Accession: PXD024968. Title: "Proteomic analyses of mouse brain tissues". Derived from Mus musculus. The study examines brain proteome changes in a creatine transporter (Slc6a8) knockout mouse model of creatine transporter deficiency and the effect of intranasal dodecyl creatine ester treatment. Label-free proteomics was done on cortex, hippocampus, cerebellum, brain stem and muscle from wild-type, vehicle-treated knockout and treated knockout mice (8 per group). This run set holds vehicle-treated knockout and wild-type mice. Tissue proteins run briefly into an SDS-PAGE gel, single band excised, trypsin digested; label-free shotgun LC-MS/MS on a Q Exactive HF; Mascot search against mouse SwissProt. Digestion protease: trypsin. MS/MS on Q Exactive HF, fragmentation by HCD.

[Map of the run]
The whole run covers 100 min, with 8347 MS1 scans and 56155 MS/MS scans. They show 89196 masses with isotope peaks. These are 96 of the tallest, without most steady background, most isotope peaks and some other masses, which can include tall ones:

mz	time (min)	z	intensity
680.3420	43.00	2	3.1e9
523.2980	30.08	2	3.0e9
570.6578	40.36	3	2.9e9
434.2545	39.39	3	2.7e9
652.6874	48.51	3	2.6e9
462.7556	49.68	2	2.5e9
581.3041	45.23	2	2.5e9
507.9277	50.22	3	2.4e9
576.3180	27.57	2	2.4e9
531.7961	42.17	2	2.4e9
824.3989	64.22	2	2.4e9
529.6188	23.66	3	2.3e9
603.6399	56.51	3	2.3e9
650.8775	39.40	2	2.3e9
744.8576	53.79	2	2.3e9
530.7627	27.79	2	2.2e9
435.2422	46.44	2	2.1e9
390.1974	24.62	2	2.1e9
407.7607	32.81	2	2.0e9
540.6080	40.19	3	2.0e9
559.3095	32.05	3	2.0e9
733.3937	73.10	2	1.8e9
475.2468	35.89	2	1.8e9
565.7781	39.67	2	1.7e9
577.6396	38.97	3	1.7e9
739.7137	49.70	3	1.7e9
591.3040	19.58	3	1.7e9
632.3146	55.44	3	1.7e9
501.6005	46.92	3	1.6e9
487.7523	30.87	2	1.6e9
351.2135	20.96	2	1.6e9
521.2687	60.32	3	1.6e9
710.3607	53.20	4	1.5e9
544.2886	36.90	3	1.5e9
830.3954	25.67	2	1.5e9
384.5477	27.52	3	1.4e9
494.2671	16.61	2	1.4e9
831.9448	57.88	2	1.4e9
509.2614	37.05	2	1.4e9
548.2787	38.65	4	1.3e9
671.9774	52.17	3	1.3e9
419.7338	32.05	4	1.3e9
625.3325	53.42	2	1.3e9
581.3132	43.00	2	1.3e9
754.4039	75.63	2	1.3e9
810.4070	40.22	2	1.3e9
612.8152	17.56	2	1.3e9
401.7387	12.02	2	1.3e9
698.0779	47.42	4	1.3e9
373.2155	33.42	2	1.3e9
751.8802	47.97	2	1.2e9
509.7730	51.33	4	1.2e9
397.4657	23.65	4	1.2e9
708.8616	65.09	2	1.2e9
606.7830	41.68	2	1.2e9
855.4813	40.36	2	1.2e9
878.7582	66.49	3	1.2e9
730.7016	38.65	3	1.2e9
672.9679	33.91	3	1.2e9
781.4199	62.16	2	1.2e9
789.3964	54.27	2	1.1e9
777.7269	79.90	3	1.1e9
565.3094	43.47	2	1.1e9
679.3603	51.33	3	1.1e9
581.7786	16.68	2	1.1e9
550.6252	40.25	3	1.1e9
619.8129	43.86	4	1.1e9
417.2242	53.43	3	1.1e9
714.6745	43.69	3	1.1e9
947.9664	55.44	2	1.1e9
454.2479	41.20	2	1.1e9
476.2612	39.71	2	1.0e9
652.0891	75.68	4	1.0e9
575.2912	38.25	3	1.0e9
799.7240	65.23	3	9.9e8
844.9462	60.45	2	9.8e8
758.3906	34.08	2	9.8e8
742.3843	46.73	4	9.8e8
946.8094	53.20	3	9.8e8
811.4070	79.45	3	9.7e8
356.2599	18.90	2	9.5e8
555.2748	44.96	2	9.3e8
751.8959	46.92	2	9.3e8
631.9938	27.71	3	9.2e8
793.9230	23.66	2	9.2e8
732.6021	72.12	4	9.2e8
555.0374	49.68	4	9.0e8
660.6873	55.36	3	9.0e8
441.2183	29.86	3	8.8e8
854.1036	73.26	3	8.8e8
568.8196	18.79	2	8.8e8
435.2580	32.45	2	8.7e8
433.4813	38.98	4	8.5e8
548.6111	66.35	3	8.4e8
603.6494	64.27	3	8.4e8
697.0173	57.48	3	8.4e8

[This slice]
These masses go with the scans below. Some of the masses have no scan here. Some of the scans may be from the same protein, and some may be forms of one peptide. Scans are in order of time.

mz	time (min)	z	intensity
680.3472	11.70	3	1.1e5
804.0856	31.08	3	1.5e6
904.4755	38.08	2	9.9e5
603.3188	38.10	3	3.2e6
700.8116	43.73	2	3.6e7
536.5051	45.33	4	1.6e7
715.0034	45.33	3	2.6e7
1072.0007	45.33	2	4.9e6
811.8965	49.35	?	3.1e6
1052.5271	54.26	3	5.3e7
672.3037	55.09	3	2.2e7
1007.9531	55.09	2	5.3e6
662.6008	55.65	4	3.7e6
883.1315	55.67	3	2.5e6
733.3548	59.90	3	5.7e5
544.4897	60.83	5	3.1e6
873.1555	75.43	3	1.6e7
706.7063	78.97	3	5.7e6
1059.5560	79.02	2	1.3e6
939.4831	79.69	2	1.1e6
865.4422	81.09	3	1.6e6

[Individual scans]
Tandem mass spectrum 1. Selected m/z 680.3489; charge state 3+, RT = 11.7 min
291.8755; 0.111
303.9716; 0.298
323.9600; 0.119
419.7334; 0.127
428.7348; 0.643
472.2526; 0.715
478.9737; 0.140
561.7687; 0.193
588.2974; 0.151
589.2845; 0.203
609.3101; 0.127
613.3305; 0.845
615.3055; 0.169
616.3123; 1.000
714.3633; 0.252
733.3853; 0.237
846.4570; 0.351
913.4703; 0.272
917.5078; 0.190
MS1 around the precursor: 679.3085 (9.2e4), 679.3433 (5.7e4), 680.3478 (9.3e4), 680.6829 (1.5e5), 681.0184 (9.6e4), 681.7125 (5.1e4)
Marked peaks:
ion	m/z
y7	733.39
y9	917.51
b4	472.25
b5	609.31
b9++	561.77
y6-NH3	588.30
Top hit: SKQQHQEQQALQQSATAK
Match confidence: 0.90

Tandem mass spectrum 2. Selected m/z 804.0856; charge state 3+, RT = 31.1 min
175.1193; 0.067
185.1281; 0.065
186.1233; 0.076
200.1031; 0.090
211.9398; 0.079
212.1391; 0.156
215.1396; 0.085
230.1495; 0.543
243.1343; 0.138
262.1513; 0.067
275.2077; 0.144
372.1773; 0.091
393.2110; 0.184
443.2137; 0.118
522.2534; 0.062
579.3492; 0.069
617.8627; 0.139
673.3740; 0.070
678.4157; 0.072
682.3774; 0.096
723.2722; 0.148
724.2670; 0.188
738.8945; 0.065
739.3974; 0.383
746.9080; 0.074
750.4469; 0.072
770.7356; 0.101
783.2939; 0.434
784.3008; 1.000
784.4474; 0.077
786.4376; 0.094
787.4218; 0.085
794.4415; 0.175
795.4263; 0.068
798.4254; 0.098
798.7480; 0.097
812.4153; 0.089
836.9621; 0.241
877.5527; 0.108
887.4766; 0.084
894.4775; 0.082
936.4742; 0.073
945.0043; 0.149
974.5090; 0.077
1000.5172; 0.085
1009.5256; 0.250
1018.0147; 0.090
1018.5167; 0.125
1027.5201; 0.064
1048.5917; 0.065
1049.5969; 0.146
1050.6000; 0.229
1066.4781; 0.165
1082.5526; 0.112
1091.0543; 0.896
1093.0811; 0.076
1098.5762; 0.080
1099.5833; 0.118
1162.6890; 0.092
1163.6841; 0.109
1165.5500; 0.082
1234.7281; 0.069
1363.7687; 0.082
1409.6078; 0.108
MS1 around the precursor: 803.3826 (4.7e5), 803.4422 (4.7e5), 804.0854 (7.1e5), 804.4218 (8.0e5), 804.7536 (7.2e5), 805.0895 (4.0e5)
Marked peaks:
ion	m/z
y1	175.12
b2	230.15
b10	1163.68
b17++	1018.52
b18++	1082.55
b2-H2O	212.14
b17-H2O++	1009.53
Top hit: KTLQASLHQRDLDC(+57.02)QQLQAR via the M+1 peak
Match confidence: 0.25

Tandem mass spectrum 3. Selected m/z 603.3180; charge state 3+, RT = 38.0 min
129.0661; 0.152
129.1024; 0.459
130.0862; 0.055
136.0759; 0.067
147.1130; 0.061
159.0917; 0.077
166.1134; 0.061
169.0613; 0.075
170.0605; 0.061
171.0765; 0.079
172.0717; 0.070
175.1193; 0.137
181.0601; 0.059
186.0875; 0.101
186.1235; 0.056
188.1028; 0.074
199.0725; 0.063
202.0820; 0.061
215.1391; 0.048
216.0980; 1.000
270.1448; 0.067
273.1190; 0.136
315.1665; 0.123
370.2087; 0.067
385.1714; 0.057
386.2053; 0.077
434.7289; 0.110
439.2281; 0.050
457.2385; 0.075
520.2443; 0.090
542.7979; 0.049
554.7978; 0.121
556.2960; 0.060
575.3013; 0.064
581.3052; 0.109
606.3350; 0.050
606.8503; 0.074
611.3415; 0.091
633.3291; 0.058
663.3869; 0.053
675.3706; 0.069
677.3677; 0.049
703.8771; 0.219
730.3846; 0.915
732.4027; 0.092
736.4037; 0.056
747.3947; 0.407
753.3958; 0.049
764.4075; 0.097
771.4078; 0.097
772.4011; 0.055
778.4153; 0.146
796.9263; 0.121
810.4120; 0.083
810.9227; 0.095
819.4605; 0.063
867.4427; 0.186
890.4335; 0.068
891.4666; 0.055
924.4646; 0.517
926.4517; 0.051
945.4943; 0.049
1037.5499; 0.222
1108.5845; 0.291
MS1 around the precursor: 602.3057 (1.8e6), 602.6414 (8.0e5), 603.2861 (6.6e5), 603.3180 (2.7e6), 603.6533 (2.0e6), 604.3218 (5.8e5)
Marked peaks:
ion	m/z
y1	175.12
y6	520.24
y7	633.33
y8	730.38
y9	867.44
y10	924.46
y11	1037.55
y12	1108.58
y12++	554.80
y13++	611.34
y15++	675.37
y16++	703.88
y17++	747.39
y18++	796.93
b2	216.10
b3	315.17
b9	771.41
b2-NH3	199.07
b4-NH3	385.17
b9-H2O	753.40
a2	188.10
GA internal	129.07
GGA internal	186.09
SGG internal	202.08
SGGA internal	273.12
Top hit: TNVSGGAIALGHPLGGSGSR
Match confidence: 0.99

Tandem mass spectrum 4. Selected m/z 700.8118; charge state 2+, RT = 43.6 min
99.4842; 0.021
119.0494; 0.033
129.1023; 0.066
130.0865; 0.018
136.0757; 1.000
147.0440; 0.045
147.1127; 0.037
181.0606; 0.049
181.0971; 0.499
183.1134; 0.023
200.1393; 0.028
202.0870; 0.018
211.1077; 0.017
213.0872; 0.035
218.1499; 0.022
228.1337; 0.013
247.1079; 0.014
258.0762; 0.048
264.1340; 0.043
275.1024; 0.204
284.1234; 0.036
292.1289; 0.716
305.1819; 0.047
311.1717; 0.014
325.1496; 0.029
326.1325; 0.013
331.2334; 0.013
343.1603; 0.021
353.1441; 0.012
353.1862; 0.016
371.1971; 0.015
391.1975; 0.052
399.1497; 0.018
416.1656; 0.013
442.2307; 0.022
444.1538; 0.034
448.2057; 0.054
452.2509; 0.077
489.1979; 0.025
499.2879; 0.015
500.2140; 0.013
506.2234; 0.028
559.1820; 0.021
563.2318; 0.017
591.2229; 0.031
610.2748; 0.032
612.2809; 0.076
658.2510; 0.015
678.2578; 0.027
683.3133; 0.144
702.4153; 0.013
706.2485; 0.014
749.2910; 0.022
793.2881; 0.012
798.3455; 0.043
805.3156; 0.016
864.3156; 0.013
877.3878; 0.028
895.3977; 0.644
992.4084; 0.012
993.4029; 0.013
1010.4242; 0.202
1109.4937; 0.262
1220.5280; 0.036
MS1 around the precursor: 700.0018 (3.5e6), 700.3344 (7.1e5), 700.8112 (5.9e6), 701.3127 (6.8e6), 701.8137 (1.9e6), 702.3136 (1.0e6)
Marked peaks:
ion	m/z
y1	147.11
y2	218.15
y3	305.18
y4	452.25
y5	612.28
y6	683.31
y7	798.35
y8	895.40
y8++	448.21
y9	1010.42
y10	1109.49
b2	292.13
b3	391.20
b4	506.22
y1-H2O	129.10
y1-NH3	130.09
y2-H2O	200.14
y8-H2O	877.39
y9-H2O	992.41
y9-NH3	993.40
y11-NH3	1220.53
y11-H2O++	610.27
b2-NH3	275.10
b4-NH3	489.20
a2	264.13
DP internal	213.09
QV internal	228.13
PDA internal	284.12
QVD internal	343.16
DPDA internal	399.15
PDAC(+57.02) internal	444.15
PDAC(+57.02)F internal	591.22
PDAC(+57.02)FS internal	678.26
immonium Y	136.08
Top hit: YQVDPDAC(+57.02)FSAK
Match confidence: 0.99

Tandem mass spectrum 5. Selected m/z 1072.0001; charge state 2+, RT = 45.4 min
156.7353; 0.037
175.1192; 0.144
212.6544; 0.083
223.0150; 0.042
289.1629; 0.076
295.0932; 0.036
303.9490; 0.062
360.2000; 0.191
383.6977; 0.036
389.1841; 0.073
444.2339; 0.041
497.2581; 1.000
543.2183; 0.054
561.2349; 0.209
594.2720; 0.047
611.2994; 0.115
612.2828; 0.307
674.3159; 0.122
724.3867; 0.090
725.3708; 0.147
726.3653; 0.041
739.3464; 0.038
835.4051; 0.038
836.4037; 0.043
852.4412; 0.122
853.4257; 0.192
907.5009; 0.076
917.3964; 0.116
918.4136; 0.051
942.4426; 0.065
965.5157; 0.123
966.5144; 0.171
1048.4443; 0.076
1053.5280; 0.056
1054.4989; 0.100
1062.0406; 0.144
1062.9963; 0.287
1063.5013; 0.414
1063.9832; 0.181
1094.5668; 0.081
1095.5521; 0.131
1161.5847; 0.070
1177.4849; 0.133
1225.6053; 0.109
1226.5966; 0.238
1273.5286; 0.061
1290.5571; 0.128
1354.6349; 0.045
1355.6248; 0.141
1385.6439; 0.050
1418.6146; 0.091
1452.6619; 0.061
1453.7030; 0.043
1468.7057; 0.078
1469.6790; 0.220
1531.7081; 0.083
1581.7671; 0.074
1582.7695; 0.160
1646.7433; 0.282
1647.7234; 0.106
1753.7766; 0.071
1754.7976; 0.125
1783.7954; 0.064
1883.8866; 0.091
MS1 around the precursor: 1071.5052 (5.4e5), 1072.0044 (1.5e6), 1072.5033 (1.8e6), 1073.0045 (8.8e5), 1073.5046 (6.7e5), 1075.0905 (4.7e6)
Marked peaks:
ion	m/z
y1	175.12
y2	289.16
y3	360.20
y4	497.26
y5	612.28
y6	725.37
y7	853.43
y8	966.51
y9	1095.55
y10	1226.60
y11	1355.62
y12	1469.68
y13	1582.77
y15	1754.80
y16	1883.89
y16++	942.44
b3	389.18
b5	561.23
b6	674.32
b8	917.40
b9	1048.44
b10	1177.48
b11	1290.56
b12	1418.61
b13	1531.71
b14	1646.74
b15	1783.80
y5-H2O	594.27
y7-H2O	835.41
y7-NH3	836.40
y12-NH3	1452.66
b5-H2O	543.22
b11-NH3	1273.53
parent-H2O++	1063.00
parent-NH3++	1063.50
Top hit: KMEGDLNEMEIQLS(+27.99)HANR
Match confidence: 0.90

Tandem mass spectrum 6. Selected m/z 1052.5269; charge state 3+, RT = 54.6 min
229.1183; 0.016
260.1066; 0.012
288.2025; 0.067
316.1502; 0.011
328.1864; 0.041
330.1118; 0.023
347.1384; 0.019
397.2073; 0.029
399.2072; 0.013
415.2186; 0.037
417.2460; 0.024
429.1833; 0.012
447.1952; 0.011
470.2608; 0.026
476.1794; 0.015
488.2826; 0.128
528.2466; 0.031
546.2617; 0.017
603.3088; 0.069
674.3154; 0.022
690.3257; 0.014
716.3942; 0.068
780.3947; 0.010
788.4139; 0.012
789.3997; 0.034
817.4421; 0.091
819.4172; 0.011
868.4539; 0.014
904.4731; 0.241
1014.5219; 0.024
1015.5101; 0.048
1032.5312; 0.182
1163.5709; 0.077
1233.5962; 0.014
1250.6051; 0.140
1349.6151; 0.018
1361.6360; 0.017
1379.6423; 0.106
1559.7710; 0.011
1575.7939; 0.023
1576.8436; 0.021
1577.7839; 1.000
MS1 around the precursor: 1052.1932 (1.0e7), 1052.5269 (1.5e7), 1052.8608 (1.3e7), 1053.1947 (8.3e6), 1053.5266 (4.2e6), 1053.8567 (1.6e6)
Marked peaks: no assignments
Top hit: none found

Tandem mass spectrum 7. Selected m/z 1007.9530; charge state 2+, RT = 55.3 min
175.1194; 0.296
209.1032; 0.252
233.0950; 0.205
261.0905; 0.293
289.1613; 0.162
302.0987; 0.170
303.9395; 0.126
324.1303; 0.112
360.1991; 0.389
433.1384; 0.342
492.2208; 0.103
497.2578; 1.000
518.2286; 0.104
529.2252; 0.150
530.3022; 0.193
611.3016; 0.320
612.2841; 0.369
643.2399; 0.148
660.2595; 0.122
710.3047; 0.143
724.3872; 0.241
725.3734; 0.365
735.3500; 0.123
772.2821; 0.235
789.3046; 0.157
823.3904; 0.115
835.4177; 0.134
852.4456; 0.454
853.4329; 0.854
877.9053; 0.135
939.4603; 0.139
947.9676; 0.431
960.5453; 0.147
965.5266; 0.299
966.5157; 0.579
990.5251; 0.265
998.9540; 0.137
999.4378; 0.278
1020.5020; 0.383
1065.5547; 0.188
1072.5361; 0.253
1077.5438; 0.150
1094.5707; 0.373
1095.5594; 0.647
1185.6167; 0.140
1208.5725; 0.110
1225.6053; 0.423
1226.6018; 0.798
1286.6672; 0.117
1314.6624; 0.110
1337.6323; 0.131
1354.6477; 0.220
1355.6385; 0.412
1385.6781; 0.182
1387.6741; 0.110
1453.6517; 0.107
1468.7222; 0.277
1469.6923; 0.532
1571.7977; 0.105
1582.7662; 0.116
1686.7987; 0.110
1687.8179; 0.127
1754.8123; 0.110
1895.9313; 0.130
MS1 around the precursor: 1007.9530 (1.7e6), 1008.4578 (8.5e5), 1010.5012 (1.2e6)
Relative to scan 5, this peptide measures about 128.09 Da lighter. Shared peaks include that scan's y7, y8, y9, y10, y11, y12, y13 and y15. Moved by the same mass: that scan's b3 to 261.09 (b2 here), b5 to 433.14 (b4 here), b8 to 789.30 (b7 here).
Marked peaks:
ion	m/z
y1	175.12
y2	289.16
y3	360.20
y4	497.26
y5	612.28
y6	725.37
y7	853.43
y8	966.52
y9	1095.56
y10	1226.60
y11	1355.64
y12	1469.69
y12++	735.35
y13	1582.77
y15	1754.81
y15++	877.91
b2	261.09
b4	433.14
b6	660.26
b7	789.30
y7-H2O	835.42
y9-H2O	1077.54
y10-H2O	1208.57
y11-H2O	1337.63
b6-NH3	643.24
b7-NH3	772.28
a2	233.10
parent-H2O++	998.95
parent-NH3++	999.44
HA internal	209.10
EGD internal	302.10
S(+27.99)HA internal	324.13
Top hit: MEGDLNEMEIQLS(+27.99)HANR
Match confidence: 0.90

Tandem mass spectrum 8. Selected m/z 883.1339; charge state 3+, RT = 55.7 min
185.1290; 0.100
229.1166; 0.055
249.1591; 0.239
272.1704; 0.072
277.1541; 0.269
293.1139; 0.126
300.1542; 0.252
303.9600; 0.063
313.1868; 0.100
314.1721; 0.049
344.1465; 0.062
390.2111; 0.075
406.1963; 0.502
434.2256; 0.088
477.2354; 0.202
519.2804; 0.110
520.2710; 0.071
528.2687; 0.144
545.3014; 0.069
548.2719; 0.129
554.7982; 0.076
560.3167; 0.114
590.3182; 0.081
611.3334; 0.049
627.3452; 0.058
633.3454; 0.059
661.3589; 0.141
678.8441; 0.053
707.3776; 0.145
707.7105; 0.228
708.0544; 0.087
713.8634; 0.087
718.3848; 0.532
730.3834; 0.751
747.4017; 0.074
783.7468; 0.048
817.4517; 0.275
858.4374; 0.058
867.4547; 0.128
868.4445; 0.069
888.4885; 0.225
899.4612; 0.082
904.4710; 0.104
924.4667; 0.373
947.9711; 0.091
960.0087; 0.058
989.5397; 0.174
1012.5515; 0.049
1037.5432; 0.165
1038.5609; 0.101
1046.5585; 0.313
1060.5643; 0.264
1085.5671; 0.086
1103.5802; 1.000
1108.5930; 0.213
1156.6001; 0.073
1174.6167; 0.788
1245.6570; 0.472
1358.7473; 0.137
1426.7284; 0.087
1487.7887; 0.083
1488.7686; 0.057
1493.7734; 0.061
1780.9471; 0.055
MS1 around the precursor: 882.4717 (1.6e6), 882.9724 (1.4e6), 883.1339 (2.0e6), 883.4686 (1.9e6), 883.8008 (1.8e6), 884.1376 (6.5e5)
Against scan 3, this peptide measures about 839.45 Da heavier. Shared peaks include scan 3's y8, y9, y10, y11, y12, y12++, y13++ and y17++.
Marked peaks:
ion	m/z
y8	730.38
y9	867.45
y9++	434.23
y10	924.47
y11	1037.54
y11++	519.28
y12	1108.59
y12++	554.80
y13++	611.33
y17	1493.77
y17++	747.40
y20++	904.47
y23++	1060.56
y25++	1174.62
b2	185.13
b3	300.15
b5	528.27
b15	1426.73
b15++	713.86
b19	1780.95
y21-NH3++	960.01
b25-NH3++	1156.60
PSK internal	313.19
DLD internal	344.15
PSKTNV internal	627.35
Top hit: ALDLDPSKTNVSGGAIALGHPLGGSGSR
Match confidence: 0.90
Probably mixed in: IYELAAGGTAVGTGLNTR, 2+, precursor 882.47. Ions: b2 277.15, y3 390.21, b3 406.20, y5 560.32, b5 590.32, b6 661.36, y7 718.38, y8 817.45, y9 888.49, y10 989.54, b11 1046.56, b12 1103.58, y14 1245.66, y15 1358.75, y16 1487.79, b16 1488.77

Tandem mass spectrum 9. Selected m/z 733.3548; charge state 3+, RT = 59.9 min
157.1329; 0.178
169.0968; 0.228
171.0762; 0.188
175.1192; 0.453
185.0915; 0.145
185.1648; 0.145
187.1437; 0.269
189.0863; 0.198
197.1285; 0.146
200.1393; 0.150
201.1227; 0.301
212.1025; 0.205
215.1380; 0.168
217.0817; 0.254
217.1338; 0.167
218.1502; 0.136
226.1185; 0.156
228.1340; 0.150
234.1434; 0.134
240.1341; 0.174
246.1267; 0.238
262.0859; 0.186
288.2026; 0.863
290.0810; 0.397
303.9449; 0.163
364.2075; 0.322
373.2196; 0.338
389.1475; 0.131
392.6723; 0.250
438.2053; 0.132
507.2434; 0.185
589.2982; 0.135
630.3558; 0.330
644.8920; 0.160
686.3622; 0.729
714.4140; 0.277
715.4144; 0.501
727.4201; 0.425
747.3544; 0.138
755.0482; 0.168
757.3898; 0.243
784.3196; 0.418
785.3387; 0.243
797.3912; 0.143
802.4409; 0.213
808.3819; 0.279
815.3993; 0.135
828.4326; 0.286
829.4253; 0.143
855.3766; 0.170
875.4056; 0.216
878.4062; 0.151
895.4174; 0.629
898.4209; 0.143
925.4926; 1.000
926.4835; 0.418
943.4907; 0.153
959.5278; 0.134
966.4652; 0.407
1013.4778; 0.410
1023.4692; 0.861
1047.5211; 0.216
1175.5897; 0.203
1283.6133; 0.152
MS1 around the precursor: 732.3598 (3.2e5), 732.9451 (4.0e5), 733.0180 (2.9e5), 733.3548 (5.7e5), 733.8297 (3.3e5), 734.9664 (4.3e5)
Marked peaks:
ion	m/z
y1	175.12
y3	373.22
y6++	392.67
y7	855.38
y9	1023.47
y18++	1013.48
b7	715.41
b8	802.44
b10	1047.52
b11	1175.59
y6-H3PO4	686.36
y8-H3PO4	828.43
y9-H3PO4	925.49
PAA internal	240.13
Top hit: TAKPFLGSMNQPAAPFS(+79.97)PTR
Match confidence: 0.95

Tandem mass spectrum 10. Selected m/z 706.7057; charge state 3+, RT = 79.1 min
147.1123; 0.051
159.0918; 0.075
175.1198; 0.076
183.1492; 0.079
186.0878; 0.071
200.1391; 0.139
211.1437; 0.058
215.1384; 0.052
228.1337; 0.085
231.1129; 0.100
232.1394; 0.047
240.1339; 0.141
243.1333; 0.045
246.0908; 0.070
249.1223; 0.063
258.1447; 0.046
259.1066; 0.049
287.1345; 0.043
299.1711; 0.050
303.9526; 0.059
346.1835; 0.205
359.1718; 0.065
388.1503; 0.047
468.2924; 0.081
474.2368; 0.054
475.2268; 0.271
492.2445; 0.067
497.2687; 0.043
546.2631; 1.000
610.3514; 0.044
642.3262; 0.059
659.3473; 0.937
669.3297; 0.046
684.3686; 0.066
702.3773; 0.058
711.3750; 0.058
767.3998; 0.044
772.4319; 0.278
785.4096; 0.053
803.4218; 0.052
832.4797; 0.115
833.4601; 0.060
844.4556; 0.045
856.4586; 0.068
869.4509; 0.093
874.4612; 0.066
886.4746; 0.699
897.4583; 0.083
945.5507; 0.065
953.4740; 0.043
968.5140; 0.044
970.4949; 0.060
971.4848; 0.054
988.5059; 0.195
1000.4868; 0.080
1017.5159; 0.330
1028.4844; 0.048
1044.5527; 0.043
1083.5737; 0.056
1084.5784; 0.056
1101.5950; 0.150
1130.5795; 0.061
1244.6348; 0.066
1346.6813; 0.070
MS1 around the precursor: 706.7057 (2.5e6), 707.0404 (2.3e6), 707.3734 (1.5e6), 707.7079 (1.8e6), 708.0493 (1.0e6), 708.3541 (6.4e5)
Marked peaks:
ion	m/z
y1	175.12
y2	232.14
y3	346.18
y4	475.23
y5	546.26
y6	659.35
y7	772.43
y8	886.47
y9	1017.52
y11	1244.63
b2	258.14
b4	492.24
b6	702.38
b7	803.42
b8	874.46
b9	988.51
b10	1101.60
b12	1346.68
y6-NH3	642.33
y8-NH3	869.45
y9-NH3	1000.49
b2-H2O	240.13
b4-H2O	474.24
b6-H2O	684.37
b8-H2O	856.46
b9-H2O	970.49
b9-NH3	971.48
b10-H2O	1083.57
b10-NH3	1084.58
PL-CO internal	183.15
AN internal	186.09
NL-CO internal	200.14
PL internal	211.14
LT internal	215.14
NL internal	228.13
MN internal	246.09
TAN internal	287.13
ANL internal	299.17
NLM internal	359.17
PLTAN internal	497.27
PLTANL internal	610.35
Top hit: EKFSPLTANLMNLLAENGR
Match confidence: 0.99

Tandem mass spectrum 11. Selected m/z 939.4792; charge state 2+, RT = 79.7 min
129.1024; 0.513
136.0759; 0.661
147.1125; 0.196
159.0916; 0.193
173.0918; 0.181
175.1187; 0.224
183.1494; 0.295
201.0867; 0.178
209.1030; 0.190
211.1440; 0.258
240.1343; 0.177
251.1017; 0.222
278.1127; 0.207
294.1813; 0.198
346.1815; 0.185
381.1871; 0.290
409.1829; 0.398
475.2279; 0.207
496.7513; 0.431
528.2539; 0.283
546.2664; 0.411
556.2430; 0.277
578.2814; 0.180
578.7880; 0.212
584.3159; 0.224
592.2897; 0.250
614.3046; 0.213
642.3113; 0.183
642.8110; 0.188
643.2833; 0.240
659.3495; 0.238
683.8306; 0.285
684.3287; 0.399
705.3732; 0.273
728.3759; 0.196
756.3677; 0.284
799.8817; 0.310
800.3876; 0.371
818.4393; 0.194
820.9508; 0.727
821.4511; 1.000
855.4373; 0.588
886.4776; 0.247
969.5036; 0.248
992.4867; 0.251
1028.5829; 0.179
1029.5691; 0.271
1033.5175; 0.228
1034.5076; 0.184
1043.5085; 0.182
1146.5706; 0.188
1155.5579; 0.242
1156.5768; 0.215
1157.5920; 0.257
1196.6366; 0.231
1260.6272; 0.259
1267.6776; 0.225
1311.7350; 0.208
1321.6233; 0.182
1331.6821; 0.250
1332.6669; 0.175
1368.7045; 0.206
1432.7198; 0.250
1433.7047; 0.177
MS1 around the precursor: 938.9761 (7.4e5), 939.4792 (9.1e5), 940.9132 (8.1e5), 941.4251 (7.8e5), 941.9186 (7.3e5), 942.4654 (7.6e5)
Marked peaks:
ion	m/z
y1	175.12
y3	346.18
y4	475.23
y5	546.27
y6	659.35
y8	886.48
y9	1033.52
y11	1260.63
y13	1432.72
b12	1331.68
y5-H2O	528.25
y6-NH3	642.31
y11-CH4SO	1196.64
y12-CH4SO	1267.68
Top hit: FSPLTANLM(+15.99)NLLAENGR via the M+1 peak
Match confidence: 0.75
Alternative assignments: FSPLTAN(+0.98)LM(+15.99)NLLAENGR (prob. 0.05)

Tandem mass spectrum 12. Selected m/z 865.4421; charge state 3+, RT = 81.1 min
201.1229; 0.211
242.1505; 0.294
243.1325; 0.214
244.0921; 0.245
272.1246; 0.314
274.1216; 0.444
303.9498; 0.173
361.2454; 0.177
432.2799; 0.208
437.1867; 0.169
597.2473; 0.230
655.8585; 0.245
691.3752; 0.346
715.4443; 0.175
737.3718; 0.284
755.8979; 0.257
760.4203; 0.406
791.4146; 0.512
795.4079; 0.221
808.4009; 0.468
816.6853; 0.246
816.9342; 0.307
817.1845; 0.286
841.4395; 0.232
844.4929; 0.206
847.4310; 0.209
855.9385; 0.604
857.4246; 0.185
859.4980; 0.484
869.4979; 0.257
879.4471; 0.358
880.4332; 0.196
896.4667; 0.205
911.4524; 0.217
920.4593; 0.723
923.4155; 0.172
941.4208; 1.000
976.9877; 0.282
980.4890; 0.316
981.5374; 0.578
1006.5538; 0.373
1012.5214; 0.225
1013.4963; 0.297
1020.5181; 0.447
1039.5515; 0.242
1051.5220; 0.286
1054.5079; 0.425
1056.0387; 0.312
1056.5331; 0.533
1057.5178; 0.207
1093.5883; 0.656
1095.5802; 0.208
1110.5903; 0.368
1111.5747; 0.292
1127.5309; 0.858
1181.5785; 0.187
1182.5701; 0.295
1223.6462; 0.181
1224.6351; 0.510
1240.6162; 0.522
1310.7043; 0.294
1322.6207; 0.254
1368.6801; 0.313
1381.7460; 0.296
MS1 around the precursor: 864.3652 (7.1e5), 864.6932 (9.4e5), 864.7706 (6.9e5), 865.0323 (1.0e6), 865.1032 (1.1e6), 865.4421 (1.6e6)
Marked peaks:
ion	m/z
y6	715.44
y7	844.49
y8	981.54
y9	1110.59
y11	1310.70
y11++	655.86
y12	1381.75
y12++	691.38
y13++	755.90
y14++	791.41
y15++	855.94
y16++	920.46
y17++	976.99
y18++	1012.52
y19++	1056.04
b2	243.13
y15-NH3++	847.43
y16-H2O++	911.45
y19++ M+1	1056.53
Top hit: LELQSALEEAEASLEHEEGKILR
Match confidence: 0.90
Probably mixed in: DGVLLRDDENLQMSFVDNVATLK, 3+, precursor 864.77. Ions: b3 272.12, y3 361.25, y4 432.28, y7 760.42, y9 1006.55, b9 1013.50, y10 1093.59, b10 1127.53, y11 1224.64, b11 1240.62, b12 1368.68

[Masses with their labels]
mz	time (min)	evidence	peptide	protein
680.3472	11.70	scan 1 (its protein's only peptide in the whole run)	SKQQHQEQQALQQSATAK	Eea1 (rests on one peptide)
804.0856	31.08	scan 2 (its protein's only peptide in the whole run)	KTLQASLHQRDLDC(+57.02)QQLQAR via the M+1 peak (only a guess)	Eea1, if the peptide is right (rests on one peptide)
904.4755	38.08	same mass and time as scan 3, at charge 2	TNVSGGAIALGHPLGGSGSR	Acaa2
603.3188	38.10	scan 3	TNVSGGAIALGHPLGGSGSR	Acaa2
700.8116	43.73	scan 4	YQVDPDAC(+57.02)FSAK	Vdac1
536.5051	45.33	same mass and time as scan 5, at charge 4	KMEGDLNEMEIQLS(+27.99)HANR	Myh7
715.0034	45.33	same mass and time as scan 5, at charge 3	KMEGDLNEMEIQLS(+27.99)HANR	Myh7
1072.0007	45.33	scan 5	KMEGDLNEMEIQLS(+27.99)HANR	Myh7
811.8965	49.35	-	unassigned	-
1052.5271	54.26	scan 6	unassigned	-
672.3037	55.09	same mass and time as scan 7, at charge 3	MEGDLNEMEIQLS(+27.99)HANR	Myh7
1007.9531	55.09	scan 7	MEGDLNEMEIQLS(+27.99)HANR	Myh7
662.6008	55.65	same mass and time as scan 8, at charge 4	ALDLDPSKTNVSGGAIALGHPLGGSGSR	Acaa2
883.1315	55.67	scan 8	ALDLDPSKTNVSGGAIALGHPLGGSGSR	Acaa2
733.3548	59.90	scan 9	TAKPFLGSMNQPAAPFS(+79.97)PTR	Synpo2
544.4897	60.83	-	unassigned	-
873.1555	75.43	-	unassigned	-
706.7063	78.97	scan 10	EKFSPLTANLMNLLAENGR	Atp5po
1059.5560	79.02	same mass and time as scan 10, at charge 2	EKFSPLTANLMNLLAENGR	Atp5po
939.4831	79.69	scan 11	FSPLTANLM(+15.99)NLLAENGR via the M+1 peak (uncertain)	Atp5po, if the peptide is right
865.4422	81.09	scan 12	LELQSALEEAEASLEHEEGKILR	Myh7 (or a close relative)

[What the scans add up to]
- Scans 3 and 8: 2 peptides of 3-ketoacyl-CoA thiolase, mitochondrial (Acaa2, Q8BWT1). These scans cover residues 333-360 of its 397 residues.
- Scans 5, 7 and 12: 3 peptides of Myosin-7 (Myh7, Q91Z83). These scans cover residues 1538-1560 and 1617-1634 of its 1935 residues. 1 of the peptides could also come from a close relative.